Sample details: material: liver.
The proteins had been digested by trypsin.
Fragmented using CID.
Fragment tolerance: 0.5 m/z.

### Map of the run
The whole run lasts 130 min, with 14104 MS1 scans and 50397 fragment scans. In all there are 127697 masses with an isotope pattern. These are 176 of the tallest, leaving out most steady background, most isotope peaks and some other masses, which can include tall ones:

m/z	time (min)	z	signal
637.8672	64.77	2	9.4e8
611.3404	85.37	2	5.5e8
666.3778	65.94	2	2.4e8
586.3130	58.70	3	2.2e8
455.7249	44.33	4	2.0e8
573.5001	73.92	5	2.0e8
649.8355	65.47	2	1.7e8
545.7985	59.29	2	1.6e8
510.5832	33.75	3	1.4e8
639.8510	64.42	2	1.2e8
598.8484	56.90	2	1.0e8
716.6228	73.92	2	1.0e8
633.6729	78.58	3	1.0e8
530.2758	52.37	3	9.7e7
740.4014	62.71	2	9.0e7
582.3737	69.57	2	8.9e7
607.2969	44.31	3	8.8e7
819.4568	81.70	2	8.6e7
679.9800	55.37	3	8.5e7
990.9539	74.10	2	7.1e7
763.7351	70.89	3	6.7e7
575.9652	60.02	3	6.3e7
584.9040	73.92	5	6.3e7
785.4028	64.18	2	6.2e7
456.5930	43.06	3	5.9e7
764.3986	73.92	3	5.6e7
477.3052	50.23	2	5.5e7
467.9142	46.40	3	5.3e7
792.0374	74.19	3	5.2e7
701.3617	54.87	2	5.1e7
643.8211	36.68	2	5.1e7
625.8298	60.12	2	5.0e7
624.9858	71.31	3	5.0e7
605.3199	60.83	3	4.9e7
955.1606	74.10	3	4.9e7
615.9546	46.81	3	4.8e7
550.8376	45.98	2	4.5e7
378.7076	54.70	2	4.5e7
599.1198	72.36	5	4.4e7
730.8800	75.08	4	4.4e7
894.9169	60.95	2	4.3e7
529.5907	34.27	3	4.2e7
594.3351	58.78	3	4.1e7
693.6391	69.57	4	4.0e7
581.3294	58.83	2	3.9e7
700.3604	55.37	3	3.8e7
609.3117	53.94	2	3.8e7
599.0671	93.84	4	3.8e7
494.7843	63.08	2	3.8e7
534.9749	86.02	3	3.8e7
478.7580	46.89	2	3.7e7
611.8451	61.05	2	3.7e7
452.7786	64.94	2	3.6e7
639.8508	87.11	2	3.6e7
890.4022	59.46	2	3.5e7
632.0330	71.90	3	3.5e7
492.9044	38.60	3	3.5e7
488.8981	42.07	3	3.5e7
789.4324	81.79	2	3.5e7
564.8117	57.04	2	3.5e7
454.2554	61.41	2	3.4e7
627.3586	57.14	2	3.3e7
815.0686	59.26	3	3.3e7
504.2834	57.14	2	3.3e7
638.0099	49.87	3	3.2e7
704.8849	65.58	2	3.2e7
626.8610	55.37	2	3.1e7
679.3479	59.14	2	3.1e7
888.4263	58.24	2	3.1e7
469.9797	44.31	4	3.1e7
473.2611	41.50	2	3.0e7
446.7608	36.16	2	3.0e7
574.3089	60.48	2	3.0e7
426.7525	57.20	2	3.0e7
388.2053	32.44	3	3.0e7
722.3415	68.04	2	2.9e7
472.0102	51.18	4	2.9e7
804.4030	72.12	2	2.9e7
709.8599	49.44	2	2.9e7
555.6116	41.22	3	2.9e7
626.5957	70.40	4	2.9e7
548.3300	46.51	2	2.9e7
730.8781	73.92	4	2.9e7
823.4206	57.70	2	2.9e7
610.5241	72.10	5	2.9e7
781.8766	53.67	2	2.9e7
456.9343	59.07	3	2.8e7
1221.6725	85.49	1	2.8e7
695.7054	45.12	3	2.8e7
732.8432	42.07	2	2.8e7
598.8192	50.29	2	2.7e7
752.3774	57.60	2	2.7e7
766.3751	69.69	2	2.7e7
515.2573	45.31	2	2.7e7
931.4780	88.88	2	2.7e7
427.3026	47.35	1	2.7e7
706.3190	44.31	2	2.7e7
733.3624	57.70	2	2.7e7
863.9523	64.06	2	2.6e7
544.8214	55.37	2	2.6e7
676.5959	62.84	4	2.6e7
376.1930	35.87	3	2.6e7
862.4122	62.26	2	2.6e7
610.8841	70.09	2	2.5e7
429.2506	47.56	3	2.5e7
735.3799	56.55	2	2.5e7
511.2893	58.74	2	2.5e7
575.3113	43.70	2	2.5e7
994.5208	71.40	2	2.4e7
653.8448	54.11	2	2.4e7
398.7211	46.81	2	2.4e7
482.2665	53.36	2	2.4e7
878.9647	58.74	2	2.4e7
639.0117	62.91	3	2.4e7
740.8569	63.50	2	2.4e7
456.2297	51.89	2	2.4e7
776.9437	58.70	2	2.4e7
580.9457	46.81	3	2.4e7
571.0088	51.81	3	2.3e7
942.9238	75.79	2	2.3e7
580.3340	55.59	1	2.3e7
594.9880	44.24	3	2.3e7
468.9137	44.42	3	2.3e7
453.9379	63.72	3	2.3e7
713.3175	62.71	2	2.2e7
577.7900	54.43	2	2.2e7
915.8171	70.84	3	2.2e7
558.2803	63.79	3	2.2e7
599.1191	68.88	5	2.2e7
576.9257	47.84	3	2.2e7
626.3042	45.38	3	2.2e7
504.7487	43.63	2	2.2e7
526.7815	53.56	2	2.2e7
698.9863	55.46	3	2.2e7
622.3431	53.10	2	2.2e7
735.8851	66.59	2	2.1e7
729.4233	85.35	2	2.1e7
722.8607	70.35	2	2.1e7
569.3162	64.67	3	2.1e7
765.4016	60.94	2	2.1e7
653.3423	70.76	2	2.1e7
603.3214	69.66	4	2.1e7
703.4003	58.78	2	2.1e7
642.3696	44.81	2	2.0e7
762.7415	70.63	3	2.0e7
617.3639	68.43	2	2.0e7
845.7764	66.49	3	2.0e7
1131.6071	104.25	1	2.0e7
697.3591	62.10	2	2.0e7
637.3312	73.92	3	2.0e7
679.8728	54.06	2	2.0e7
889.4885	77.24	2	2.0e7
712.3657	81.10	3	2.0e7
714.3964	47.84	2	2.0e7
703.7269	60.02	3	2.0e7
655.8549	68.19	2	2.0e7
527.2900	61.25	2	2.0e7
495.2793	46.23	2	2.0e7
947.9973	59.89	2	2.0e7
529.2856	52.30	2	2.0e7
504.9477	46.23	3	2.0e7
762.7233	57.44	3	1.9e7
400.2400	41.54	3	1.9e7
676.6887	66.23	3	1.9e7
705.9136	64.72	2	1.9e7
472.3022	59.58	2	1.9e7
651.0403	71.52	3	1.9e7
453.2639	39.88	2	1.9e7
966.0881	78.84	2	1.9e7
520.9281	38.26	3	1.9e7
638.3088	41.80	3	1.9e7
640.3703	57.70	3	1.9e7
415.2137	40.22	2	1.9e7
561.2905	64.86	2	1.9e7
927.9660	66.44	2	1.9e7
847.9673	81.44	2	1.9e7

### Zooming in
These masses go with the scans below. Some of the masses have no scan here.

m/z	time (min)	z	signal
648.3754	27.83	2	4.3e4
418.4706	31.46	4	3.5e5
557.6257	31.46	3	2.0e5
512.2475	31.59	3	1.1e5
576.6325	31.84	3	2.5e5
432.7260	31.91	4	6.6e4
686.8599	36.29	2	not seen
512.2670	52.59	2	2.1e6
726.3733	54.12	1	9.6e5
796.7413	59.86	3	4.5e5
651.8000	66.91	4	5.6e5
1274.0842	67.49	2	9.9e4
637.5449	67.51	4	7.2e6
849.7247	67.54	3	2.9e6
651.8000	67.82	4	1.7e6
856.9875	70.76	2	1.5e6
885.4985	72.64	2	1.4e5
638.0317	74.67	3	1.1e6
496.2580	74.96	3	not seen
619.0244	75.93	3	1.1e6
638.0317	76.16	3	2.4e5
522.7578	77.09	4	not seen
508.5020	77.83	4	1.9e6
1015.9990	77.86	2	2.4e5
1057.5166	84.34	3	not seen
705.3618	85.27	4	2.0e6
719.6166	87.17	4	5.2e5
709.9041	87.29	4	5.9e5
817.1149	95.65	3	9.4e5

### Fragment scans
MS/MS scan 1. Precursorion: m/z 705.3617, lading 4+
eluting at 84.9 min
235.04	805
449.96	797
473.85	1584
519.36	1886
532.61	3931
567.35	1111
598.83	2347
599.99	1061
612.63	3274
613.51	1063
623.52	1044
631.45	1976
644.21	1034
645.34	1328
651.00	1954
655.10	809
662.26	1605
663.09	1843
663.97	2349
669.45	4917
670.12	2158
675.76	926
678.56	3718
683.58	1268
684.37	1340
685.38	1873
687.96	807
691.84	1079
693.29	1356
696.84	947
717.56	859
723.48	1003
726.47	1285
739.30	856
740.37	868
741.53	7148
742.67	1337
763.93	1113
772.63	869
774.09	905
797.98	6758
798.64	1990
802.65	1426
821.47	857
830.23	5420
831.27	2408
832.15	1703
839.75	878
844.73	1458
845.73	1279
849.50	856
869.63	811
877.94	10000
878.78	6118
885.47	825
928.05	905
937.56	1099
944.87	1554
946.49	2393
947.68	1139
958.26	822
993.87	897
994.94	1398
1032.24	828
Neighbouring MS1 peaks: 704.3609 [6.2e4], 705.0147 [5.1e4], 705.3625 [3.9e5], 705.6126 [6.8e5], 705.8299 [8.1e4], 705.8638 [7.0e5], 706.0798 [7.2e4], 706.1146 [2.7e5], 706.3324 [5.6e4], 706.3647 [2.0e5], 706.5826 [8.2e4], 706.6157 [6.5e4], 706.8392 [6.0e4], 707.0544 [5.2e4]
Best candidate: FRLSYYPHC(+57.02)LASFTELVRAAFGGR, very likely, 90%
Matched peaks: 741.53: y14²⁺, 797.98: y15²⁺, 877.94: y16²⁺, 994.94: y18²⁺, 830.23: b6, 612.63: b9²⁺, 669.45: b10²⁺, 993.87: b16²⁺, 532.61: y15³⁺ or b8²⁺, 946.49: y9 or y17²⁺, 831.27: b6+i

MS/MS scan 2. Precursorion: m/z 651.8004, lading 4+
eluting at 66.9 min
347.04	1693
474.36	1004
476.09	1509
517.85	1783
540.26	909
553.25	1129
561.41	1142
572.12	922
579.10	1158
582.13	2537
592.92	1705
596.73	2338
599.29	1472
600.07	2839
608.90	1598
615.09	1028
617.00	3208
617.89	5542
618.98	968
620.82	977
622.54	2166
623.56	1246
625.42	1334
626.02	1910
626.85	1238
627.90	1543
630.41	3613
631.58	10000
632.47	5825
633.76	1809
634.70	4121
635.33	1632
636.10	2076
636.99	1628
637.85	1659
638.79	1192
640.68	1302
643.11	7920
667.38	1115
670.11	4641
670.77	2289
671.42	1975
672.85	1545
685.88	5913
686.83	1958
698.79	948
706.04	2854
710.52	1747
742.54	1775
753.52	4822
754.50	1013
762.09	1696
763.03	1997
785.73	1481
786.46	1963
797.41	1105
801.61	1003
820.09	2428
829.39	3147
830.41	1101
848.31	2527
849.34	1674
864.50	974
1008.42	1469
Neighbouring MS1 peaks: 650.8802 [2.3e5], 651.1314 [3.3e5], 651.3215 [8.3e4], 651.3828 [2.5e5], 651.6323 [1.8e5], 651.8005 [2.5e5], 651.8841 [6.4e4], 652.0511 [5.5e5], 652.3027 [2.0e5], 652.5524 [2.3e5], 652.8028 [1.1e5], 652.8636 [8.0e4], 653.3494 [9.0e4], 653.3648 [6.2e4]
Best candidate: KEPGAYDWSSIVQH(+57.02)AC(+57.02)ELEGDR, long shot, 25%; alternatively KEPGAYDWSSIVQHAC(+57.02)E(+57.02)LEGDR, long shot, 15%; alternatively anything else, toss-up, 60%
The site of the modification is ambiguous.
Matched peaks, assuming the first: 347.04: y3, 476.09: y4, 685.88: y11²⁺, 742.54: y12²⁺, 829.39: y14²⁺, 474.36: b8²⁺, 517.85: b9²⁺, 561.41: b10²⁺, 617.89: b11²⁺, 667.38: b12²⁺, 1008.42: b17²⁺, 753.52: b19³⁺

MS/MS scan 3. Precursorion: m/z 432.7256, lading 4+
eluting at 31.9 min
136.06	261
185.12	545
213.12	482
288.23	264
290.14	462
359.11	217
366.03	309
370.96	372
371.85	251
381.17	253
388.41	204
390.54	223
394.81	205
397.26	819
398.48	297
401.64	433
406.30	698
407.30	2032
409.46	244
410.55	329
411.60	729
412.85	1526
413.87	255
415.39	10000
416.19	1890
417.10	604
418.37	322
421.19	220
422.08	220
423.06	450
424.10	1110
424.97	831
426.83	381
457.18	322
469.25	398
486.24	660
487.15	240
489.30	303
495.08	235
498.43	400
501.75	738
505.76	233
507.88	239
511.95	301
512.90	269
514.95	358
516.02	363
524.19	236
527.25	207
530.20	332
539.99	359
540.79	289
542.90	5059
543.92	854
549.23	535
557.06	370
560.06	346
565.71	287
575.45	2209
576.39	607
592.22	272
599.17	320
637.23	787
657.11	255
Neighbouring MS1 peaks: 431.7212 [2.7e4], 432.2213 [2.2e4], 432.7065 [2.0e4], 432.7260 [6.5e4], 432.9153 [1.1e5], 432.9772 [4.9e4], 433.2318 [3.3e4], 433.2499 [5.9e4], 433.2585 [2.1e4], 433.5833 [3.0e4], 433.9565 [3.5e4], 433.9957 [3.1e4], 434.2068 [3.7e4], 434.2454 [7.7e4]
Best candidate: ALVHERDE(+57.02)AAYGALR, long shot, 10%; alternatively ALVHERD(+57.02)EAAYGALR, long shot, 10%; alternatively (+57.02)-ALVHERDEAAYGALR, long shot, 5%; alternatively ALVHE(+57.02)RDEAAYGALR, long shot, 5%; alternatively anything else, likely, 70%
The site of the modification is ambiguous.
Matched peaks, assuming the first: 288.23: y2, 185.12: b2, 421.19: b4, 575.45: b10²⁺, 136.06: Y immonium

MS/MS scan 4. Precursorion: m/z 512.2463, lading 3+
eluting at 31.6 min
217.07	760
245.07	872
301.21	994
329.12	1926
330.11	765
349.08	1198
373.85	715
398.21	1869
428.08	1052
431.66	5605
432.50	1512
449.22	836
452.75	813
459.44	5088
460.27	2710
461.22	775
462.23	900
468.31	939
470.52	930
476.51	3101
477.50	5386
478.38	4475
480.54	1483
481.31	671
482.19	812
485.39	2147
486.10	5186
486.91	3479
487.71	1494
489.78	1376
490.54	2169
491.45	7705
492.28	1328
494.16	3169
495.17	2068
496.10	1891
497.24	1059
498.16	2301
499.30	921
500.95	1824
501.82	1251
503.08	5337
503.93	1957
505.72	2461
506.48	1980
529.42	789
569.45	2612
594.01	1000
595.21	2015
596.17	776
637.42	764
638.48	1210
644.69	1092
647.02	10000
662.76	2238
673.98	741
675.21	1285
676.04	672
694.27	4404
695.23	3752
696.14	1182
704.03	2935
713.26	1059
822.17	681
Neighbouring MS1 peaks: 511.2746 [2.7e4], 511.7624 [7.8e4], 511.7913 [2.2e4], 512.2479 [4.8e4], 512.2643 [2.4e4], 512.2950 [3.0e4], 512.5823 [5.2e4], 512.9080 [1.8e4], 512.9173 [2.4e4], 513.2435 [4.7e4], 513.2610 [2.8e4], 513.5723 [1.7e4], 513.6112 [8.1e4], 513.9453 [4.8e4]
Best candidate: KGPN(+0.98)GYGFNLHSDK, very likely, 95%
Matched peaks: 349.08: y3, 486.10: y4, 713.26: y6, 459.44: y8²⁺, 569.45: y10²⁺, 704.03: y13²⁺, 398.21: b4, 822.17: b8, 594.01: b11²⁺, 637.42: b12²⁺, 245.07: y2-NH3, 675.21: b7 or y12²⁺

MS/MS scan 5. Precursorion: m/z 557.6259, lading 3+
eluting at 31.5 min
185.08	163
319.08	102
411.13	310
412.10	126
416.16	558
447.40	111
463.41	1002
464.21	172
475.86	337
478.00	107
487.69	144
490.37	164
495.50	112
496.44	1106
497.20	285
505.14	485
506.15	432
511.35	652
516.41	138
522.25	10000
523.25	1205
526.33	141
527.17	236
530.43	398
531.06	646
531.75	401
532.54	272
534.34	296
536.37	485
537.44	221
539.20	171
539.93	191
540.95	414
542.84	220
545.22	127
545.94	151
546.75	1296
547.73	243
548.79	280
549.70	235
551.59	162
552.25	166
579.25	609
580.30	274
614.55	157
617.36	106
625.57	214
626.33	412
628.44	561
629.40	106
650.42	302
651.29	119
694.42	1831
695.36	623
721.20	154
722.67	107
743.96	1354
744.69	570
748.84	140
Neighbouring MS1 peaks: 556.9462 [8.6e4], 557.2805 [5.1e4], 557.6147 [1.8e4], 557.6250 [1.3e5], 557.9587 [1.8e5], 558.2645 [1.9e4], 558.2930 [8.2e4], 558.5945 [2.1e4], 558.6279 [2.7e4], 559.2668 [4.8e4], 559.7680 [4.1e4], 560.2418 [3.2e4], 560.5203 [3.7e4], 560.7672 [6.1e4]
Best candidate: ALVHERDEAAYGALR, near certain, 99%
Matched peaks: 416.16: y4, 579.25: y5, 650.42: y6, 694.42: y12²⁺, 463.41: y12³⁺, 743.96: y13²⁺, 496.44: y13³⁺, 411.13: b7²⁺, 475.86: b8²⁺, 511.35: b9²⁺, 546.75: b10²⁺, 628.44: b11²⁺, 522.25: a5, 580.30: y5+i, 651.29: y6+i

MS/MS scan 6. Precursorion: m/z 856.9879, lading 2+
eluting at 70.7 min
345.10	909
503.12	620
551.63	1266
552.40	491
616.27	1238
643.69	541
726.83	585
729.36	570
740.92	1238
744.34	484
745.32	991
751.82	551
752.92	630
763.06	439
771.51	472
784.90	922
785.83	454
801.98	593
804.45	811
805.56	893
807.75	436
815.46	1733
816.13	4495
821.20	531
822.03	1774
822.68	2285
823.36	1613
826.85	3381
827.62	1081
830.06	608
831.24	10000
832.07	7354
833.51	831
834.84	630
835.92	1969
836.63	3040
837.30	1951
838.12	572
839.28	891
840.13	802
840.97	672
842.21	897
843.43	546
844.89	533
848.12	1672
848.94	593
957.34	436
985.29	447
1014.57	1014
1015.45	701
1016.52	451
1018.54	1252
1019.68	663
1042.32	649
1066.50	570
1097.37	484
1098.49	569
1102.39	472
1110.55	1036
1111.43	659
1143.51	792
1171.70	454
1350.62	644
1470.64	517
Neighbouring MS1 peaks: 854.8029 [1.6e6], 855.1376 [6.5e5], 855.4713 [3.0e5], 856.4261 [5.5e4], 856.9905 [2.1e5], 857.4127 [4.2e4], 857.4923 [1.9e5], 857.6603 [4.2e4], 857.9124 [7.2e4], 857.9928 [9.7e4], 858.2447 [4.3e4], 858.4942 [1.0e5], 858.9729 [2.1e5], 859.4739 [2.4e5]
Best candidate: IITLEEGDLILTGTPK, very likely, 85%; alternatively anything else, long shot, 15%
Matched peaks: 345.10: y3, 503.12: y5, 616.27: y6, 729.36: y7, 842.21: y8, 957.34: y9, 1014.57: y10, 1143.51: y11, 1097.37: b10, 1350.62: b13-H2O, 848.12: parent-H2O²⁺, 1015.45: y10+i

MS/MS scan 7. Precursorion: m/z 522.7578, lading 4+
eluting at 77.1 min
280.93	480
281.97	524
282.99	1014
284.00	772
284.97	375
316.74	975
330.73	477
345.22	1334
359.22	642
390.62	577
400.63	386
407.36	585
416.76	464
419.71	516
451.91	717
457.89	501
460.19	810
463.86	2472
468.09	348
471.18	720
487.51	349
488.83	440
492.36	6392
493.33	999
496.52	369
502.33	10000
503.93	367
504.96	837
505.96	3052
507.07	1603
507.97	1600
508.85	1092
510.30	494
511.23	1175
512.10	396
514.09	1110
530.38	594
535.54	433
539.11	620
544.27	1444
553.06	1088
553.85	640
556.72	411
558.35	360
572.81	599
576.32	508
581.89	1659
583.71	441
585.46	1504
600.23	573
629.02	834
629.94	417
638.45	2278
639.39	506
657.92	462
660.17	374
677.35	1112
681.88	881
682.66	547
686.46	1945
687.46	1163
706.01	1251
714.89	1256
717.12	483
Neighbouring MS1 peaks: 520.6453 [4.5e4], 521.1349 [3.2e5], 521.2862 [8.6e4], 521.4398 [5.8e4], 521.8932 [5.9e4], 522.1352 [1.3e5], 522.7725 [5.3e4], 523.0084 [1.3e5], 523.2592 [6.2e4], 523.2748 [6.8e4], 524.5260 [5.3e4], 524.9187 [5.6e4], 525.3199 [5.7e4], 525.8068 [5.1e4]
Best candidate: FHDFLGDSWGILFSH(+57.02)PR, likely, 70%; alternatively anything else, long shot, 30%
Matched peaks: 492.36: y8²⁺, 585.46: y9²⁺, 629.02: y10²⁺, 686.46: y11²⁺, 714.89: y12²⁺, 460.19: b8²⁺, 581.89: b10²⁺, 638.45: b11²⁺, 544.27: b9-H2O²⁺, 553.06: y4 or b9²⁺

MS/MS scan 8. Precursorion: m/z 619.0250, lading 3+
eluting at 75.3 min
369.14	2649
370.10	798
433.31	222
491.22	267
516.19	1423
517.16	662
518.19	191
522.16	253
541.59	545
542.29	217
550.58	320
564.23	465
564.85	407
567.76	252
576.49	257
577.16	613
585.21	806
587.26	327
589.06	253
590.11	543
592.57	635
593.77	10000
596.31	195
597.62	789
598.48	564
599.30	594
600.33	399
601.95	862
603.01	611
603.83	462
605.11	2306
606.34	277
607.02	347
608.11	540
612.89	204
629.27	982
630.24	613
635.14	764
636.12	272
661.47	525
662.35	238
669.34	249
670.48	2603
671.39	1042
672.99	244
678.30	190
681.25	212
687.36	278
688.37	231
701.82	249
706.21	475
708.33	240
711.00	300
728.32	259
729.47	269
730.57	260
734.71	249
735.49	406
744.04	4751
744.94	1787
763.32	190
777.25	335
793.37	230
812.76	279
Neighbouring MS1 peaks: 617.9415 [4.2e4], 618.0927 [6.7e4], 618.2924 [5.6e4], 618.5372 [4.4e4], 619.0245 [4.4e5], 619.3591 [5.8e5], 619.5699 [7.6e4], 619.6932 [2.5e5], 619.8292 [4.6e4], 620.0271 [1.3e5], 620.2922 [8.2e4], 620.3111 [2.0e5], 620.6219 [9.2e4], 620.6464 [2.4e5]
Best candidate: SLRPGVAIADFVIFPPR, near certain, 99%
Matched peaks: 369.14: y3, 516.19: y4, 629.27: y5, 728.32: y6, 681.25: b7, 670.48: b13²⁺, 744.04: b14²⁺, 370.10: y3+i, 517.16: y4+i

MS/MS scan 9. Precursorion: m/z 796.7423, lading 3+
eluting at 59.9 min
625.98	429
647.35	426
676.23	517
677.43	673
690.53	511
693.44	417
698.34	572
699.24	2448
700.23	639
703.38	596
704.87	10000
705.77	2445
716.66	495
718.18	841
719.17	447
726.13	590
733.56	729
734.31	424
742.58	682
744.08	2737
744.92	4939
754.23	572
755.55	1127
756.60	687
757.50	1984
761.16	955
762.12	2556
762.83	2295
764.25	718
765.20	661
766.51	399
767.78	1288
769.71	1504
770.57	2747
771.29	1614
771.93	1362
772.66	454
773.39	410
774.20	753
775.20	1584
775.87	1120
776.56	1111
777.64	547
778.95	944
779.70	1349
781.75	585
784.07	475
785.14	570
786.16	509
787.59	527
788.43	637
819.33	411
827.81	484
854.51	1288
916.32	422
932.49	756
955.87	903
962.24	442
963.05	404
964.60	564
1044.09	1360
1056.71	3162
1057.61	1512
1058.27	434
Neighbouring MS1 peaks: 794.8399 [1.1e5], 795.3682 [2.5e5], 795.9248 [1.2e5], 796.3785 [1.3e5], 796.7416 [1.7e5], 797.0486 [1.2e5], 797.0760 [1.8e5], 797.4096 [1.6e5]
Best candidate: YLPSPAKPDPNLYNTLDLN(+0.98)GGK, long shot, 20%; alternatively YLPSPAKPDPNLYN(+0.98)TLDLNGGK, long shot, 10%; alternatively anything else, likely, 70%
The site of the modification is ambiguous.
Matched peaks, assuming the first: 932.49: y9, 767.78: y14²⁺, 1056.71: y20²⁺, 704.87: y20³⁺, 757.50: b7, 854.51: b8

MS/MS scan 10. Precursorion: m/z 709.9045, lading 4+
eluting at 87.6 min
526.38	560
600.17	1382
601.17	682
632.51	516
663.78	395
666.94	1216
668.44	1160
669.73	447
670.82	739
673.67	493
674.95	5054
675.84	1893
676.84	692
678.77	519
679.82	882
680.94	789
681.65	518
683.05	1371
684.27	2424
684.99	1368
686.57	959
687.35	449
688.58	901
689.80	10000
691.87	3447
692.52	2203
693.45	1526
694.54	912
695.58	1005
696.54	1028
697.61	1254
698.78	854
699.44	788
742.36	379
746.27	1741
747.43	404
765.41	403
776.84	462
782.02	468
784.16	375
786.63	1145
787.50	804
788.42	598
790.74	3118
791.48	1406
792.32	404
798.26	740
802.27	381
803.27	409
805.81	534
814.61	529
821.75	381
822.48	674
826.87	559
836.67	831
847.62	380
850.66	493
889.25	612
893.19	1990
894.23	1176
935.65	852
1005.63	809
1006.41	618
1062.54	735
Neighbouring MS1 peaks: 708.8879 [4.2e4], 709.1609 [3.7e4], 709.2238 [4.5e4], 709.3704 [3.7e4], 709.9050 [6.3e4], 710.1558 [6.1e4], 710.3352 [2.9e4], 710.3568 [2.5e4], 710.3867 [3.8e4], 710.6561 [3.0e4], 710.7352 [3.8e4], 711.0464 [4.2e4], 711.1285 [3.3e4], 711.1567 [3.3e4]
Best candidate: no confident match

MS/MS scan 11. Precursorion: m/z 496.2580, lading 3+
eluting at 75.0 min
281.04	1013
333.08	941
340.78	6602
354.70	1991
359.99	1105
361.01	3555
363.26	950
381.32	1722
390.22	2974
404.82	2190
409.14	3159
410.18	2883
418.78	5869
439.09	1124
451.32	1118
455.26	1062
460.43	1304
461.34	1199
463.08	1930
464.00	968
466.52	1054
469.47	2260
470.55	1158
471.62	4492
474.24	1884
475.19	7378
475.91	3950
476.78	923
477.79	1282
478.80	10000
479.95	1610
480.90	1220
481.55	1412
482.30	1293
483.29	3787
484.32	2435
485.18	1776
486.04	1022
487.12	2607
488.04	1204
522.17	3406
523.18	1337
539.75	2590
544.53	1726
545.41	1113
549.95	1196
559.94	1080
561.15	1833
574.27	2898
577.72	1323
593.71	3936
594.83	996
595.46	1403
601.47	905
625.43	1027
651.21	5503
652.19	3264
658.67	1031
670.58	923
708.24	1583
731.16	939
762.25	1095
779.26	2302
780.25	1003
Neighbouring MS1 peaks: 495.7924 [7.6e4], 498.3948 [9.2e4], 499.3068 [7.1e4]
Best candidate: (+57.02)-FKDIFQEIFDK, toss-up, 40%; alternatively FK(+57.02)DIFQEIFDK, long shot, 30%; alternatively anything else, long shot, 30%
The site of the modification is ambiguous.
Matched peaks, assuming the first: 409.14: y3, 522.17: y4, 651.21: y5, 779.26: y6, 390.22: y6²⁺, 577.72: y9²⁺, 333.08: b2, 561.15: b4, 708.24: b5, 354.70: b5²⁺, 418.78: b6²⁺, 483.29: b7²⁺, 539.75: b8²⁺, 523.18: y4+i, 780.25: y6+i

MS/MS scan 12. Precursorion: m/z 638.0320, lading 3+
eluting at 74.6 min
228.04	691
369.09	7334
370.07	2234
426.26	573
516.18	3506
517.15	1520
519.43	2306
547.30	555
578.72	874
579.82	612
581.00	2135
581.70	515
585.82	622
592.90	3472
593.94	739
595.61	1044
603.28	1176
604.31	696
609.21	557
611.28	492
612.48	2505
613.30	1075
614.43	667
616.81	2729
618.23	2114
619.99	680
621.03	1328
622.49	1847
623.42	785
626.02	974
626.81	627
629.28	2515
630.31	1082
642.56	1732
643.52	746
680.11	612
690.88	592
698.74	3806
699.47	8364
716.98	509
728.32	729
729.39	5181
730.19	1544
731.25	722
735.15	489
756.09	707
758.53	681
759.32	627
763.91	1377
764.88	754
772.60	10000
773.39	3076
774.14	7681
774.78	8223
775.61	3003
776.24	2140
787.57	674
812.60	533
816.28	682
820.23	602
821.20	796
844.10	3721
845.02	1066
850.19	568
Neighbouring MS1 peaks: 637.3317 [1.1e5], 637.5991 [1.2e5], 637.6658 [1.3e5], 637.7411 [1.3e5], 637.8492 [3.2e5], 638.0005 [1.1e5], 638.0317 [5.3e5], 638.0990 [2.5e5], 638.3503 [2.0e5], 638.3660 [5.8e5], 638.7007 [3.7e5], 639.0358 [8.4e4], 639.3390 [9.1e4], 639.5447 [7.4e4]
Best candidate: not identified

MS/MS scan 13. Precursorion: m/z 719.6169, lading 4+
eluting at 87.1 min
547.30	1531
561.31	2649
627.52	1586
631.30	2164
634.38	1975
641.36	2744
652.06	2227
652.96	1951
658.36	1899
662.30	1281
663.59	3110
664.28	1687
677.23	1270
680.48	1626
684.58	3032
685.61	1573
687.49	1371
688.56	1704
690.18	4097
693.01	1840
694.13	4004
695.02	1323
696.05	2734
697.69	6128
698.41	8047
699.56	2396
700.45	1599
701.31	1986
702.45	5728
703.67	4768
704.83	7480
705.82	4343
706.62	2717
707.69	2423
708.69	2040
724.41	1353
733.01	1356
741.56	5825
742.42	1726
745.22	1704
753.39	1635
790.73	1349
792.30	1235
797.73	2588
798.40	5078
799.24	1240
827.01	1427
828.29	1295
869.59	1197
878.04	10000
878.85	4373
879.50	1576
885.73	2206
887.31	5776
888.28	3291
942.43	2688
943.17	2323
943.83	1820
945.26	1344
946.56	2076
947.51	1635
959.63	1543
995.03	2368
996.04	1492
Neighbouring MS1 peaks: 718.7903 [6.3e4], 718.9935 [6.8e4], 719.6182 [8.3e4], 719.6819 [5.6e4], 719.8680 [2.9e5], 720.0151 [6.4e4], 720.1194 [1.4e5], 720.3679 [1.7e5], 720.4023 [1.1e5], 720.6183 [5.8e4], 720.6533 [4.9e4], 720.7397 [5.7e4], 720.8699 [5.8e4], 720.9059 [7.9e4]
Best candidate: (+57.02)-FRLSYYPHC(+57.02)LASFTELVRAAFGGR, long shot, 30%; alternatively anything else, likely, 70%
Matched peaks: 741.56: y14²⁺, 798.40: y15²⁺, 878.04: y16²⁺, 995.03: y18²⁺, 724.41: b5, 887.31: b6, 946.56: y9 or y17²⁺, 888.28: b6+i

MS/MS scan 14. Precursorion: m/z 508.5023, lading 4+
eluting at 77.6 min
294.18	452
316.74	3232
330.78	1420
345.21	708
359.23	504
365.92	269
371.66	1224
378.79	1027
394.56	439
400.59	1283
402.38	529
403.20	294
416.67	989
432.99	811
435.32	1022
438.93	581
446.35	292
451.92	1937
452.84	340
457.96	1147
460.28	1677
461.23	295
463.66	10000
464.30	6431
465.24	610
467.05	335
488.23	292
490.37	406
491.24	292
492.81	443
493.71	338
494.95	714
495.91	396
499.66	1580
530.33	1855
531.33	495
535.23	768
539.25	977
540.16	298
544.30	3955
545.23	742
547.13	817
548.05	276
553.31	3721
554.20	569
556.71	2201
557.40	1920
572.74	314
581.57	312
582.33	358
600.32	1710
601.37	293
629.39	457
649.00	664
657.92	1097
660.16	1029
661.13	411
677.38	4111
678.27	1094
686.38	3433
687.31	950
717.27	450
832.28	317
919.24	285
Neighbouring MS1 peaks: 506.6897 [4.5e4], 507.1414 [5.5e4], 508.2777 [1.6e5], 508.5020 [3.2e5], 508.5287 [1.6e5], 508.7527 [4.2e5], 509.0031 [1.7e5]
Best candidate: FHDFLGDSWGILFSHPR, near certain, 99%
Matched peaks: 378.79: y6²⁺, 435.32: y7²⁺, 463.66: y8²⁺, 556.71: y9²⁺, 371.66: y9³⁺, 600.32: y10²⁺, 657.92: y11²⁺, 686.38: y12²⁺, 457.96: y12³⁺, 547.13: b4, 660.16: b5, 330.78: b5²⁺, 717.27: b6, 832.28: b7, 416.67: b7²⁺, 460.28: b8²⁺, 553.31: b9²⁺, 677.38: y12-H2O²⁺, 544.30: b9-H2O²⁺, 548.05: b4+i, 661.13: b5+i

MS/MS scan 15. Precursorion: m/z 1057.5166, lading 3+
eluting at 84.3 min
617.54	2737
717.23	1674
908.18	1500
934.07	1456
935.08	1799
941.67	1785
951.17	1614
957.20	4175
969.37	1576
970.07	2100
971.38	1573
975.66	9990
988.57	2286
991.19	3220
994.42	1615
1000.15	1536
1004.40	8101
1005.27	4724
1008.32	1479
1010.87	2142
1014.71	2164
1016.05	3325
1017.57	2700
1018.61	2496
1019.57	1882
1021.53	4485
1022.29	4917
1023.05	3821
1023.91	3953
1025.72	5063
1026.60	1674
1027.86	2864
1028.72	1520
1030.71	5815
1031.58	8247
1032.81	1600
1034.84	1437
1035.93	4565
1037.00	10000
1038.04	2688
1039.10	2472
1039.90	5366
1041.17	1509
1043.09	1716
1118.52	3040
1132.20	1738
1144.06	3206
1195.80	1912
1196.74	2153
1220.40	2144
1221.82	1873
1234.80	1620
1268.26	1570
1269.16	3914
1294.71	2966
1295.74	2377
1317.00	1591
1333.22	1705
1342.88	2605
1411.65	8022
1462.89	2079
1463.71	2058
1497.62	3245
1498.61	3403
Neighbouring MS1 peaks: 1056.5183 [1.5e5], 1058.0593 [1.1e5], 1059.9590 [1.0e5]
Best candidate: VFSN(+0.98)GEGTDINFWIQAGVPGASLRDDLYK, long shot, 35%; alternatively anything else, likely, 65%
Matched peaks: 1234.80: y11, 1132.20: y20²⁺, 1333.22: y24²⁺, 1462.89: y27²⁺, 975.66: y27³⁺, 1021.53: b10, 1017.57: b19²⁺, 1317.00: b25²⁺, 1037.00: b20-H2O²⁺, 908.18: b9 or y25³⁺

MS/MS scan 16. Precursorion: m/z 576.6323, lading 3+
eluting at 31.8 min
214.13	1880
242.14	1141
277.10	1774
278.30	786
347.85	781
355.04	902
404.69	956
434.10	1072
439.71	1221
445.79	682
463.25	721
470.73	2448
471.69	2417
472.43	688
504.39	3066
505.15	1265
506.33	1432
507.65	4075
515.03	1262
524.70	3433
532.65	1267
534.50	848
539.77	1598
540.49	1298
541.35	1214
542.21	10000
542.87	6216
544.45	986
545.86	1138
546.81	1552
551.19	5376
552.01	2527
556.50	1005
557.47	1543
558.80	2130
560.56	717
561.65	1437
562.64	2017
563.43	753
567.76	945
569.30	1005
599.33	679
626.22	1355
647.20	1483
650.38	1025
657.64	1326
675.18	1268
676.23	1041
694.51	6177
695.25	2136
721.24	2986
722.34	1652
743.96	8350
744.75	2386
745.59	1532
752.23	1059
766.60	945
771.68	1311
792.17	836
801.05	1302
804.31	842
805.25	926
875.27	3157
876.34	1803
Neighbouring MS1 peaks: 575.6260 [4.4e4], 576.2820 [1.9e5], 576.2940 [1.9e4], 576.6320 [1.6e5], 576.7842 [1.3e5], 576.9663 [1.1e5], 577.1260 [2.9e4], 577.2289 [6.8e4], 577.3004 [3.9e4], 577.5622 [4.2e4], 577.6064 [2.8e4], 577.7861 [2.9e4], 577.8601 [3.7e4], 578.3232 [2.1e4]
Against scan 5, the neutral mass is about 57.02 Da heavier. Shared peaks include scan 5's y6, y12²⁺, y12³⁺ and y13²⁺. Moved by the same mass, divided by the ion's charge: that scan's b7²⁺ to 439.71, b8²⁺ to 504.39, b9²⁺ to 539.77.
Best candidate: (+57.02)-ALVHERDEAAYGALR, toss-up, 60%; alternatively anything else, toss-up, 40%
Matched peaks: 650.38: y6, 694.51: y12²⁺, 463.25: y12³⁺, 743.96: y13²⁺, 242.14: b2, 439.71: b7²⁺, 504.39: b8²⁺, 539.77: b9²⁺, 214.13: a2, 721.24: y7 or b13²⁺

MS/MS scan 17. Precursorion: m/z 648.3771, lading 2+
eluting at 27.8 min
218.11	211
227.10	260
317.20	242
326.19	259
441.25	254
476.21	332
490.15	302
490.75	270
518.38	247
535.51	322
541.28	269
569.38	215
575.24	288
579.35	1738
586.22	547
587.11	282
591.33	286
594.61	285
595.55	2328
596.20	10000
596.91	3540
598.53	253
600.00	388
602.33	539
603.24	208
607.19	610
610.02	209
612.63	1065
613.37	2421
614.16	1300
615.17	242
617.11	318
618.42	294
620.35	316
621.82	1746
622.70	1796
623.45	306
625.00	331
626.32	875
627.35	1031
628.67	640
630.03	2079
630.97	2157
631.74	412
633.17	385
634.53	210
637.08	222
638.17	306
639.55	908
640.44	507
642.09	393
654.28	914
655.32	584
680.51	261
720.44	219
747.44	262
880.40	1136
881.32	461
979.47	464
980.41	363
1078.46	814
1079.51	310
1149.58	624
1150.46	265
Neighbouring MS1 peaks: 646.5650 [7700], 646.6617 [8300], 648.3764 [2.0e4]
Best candidate: no confident match

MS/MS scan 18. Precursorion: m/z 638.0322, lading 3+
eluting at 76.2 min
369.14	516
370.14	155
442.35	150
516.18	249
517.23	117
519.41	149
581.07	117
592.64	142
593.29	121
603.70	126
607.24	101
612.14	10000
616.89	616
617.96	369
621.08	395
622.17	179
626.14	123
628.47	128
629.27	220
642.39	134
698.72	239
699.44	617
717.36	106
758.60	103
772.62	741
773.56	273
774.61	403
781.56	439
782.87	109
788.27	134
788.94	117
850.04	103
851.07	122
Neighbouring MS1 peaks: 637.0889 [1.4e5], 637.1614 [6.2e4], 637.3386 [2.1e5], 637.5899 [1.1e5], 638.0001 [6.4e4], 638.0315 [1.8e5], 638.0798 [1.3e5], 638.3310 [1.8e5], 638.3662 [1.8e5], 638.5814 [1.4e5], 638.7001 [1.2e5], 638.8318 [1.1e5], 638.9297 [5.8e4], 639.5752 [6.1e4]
Best candidate: (+57.02)-SLRPGVAIADFVIFPPR, long shot, 30%; alternatively anything else, likely, 70%
Matched peaks: 369.14: y3, 516.18: y4, 629.27: y5, 698.72: b13²⁺, 772.62: b14²⁺, 612.14: y5-NH3, 370.14: y3+i, 517.23: y4+i

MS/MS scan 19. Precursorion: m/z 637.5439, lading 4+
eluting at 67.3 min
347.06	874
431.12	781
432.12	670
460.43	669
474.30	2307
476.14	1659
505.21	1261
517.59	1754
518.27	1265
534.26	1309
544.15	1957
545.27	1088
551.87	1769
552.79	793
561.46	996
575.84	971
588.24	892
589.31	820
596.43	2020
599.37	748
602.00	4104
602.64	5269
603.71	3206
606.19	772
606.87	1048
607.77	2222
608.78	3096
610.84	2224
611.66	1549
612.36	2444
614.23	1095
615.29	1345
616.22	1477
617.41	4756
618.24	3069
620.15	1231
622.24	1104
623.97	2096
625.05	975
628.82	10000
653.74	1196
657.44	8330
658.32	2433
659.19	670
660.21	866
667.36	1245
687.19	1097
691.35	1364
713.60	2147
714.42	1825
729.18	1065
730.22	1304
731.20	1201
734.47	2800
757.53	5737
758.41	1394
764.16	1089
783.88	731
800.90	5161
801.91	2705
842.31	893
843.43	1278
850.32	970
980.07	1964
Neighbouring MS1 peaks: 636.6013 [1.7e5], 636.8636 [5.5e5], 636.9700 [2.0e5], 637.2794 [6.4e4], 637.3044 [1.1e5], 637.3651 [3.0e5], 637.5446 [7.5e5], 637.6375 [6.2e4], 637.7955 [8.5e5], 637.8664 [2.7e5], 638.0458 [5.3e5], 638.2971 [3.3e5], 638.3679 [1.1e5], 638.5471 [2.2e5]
Best candidate: KEPGAYDWSSIVQHAC(+57.02)ELEGDR, near certain, 99%
Matched peaks: 347.06: y3, 476.14: y4, 657.44: y11²⁺, 757.53: y13²⁺, 800.90: y14²⁺, 474.30: b8²⁺, 561.46: b10²⁺, 667.36: b12²⁺, 980.07: b17²⁺, 608.78: b11-H2O²⁺

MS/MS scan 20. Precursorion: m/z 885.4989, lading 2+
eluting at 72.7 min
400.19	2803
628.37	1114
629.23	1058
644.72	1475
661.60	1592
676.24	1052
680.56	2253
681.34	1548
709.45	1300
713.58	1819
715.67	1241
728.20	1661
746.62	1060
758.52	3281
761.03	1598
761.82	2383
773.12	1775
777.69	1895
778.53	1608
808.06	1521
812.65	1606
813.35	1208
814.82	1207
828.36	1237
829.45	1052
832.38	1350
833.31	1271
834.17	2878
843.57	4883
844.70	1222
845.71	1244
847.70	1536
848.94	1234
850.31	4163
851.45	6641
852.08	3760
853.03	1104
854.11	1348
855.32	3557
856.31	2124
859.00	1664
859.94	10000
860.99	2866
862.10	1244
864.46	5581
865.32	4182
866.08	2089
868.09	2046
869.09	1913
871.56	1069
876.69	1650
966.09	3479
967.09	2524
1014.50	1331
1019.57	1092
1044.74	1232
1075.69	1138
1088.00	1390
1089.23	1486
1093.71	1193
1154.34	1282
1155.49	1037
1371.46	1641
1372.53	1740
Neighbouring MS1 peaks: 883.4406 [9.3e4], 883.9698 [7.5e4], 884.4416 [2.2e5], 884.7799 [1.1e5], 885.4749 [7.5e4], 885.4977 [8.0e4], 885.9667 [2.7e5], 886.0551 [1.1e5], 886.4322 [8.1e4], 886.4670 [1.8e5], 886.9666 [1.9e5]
Best candidate: unassigned

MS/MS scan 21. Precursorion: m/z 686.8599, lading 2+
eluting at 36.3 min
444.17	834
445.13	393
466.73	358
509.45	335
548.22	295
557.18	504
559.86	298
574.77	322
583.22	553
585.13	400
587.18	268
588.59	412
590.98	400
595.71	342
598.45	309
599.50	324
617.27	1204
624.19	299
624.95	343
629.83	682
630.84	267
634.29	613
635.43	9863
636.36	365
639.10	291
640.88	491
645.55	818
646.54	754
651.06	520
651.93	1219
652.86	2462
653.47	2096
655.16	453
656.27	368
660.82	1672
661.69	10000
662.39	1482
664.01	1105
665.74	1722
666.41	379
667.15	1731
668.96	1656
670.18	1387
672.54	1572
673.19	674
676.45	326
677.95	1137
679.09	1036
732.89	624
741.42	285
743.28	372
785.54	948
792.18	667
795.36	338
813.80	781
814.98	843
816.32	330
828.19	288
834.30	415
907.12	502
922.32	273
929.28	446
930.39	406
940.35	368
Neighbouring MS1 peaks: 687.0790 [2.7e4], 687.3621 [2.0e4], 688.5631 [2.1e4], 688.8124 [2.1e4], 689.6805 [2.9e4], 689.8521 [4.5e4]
Best candidate: AED(+57.02)KEWIPVTK, long shot, 10%; alternatively AEDK(+57.02)EWIPVTK, long shot, 10%; alternatively (+57.02)-AEDKEWIPVTK, long shot, 5%; alternatively AEDKE(+57.02)WIPVTK, long shot, 5%; alternatively anything else, likely, 70%
The site of the modification is ambiguous.
Matched peaks, assuming the first: 444.17: y4, 816.32: b6, 677.95: parent-H2O²⁺

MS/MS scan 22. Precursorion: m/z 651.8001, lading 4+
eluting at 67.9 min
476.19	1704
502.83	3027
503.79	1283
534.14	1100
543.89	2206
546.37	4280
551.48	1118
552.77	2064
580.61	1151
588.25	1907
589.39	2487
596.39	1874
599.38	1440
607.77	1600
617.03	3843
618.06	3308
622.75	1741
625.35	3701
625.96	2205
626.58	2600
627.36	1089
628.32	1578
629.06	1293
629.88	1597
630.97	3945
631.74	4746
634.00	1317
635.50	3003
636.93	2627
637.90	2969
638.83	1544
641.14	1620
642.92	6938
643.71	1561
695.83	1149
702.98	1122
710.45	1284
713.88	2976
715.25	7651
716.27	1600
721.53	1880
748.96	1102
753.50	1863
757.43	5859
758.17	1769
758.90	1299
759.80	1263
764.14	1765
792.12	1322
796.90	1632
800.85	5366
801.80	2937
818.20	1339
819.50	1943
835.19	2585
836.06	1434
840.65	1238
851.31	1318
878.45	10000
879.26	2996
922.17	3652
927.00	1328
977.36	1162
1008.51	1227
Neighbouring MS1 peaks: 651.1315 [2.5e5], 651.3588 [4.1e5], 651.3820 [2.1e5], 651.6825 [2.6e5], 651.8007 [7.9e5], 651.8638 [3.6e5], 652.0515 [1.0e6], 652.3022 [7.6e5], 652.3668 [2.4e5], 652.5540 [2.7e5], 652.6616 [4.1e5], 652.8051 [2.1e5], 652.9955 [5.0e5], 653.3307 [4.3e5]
Relative to scan 19, the neutral mass is about 57.02 Da heavier. The peaks in common include that scan's y4, y13²⁺ and y14²⁺. Moved by the same mass, divided by the ion's charge: scan 19's b8²⁺ to 502.83, b12²⁺ to 695.83, b17²⁺ to 1008.51.
Best candidate: (+57.02)-KEPGAYDWSSIVQHAC(+57.02)ELEGDR, toss-up, 50%; alternatively KE(+57.02)PGAYDWSSIVQHAC(+57.02)ELEGDR, long shot, 5%; alternatively KEPGAYD(+57.02)WSSIVQHAC(+57.02)ELEGDR, long shot, 5%; alternatively anything else, toss-up, 40%
The site of the modification is ambiguous.
Matched peaks, assuming the first: 476.19: y4, 589.39: y5, 878.45: y7, 713.88: y12²⁺, 757.43: y13²⁺, 800.85: y14²⁺, 502.83: b8²⁺, 546.37: b9²⁺, 695.83: b12²⁺, 1008.51: b17²⁺, 879.26: y7+i

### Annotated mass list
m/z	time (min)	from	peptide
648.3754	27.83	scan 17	unknown
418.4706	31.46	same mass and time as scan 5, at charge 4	ALVHERDEAAYGALR
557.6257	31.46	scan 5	ALVHERDEAAYGALR
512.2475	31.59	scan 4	KGPN(+0.98)GYGFNLHSDK
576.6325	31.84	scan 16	(+57.02)-ALVHERDEAAYGALR (uncertain)
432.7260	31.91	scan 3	ALVHERDE(+57.02)AAYGALR (only a guess)
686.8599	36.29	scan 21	AED(+57.02)KEWIPVTK (only a guess)
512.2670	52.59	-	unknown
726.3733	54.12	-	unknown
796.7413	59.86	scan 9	YLPSPAKPDPNLYNTLDLN(+0.98)GGK (only a guess)
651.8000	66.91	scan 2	KEPGAYDWSSIVQH(+57.02)AC(+57.02)ELEGDR (only a guess)
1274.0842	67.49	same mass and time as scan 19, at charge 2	KEPGAYDWSSIVQHAC(+57.02)ELEGDR
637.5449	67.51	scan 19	KEPGAYDWSSIVQHAC(+57.02)ELEGDR
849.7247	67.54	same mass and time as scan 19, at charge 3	KEPGAYDWSSIVQHAC(+57.02)ELEGDR
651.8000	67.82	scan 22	(+57.02)-KEPGAYDWSSIVQHAC(+57.02)ELEGDR (uncertain)
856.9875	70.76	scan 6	IITLEEGDLILTGTPK
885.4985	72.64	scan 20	unknown
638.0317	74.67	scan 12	unknown
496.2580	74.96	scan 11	(+57.02)-FKDIFQEIFDK (only a guess)
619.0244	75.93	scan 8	SLRPGVAIADFVIFPPR
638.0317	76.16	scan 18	(+57.02)-SLRPGVAIADFVIFPPR (only a guess)
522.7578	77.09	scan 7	FHDFLGDSWGILFSH(+57.02)PR (uncertain)
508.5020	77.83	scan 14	FHDFLGDSWGILFSHPR
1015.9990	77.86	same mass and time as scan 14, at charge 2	FHDFLGDSWGILFSHPR
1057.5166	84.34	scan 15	VFSN(+0.98)GEGTDINFWIQAGVPGASLRDDLYK (only a guess)
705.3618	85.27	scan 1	FRLSYYPHC(+57.02)LASFTELVRAAFGGR
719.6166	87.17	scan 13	(+57.02)-FRLSYYPHC(+57.02)LASFTELVRAAFGGR (only a guess)
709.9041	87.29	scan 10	unknown
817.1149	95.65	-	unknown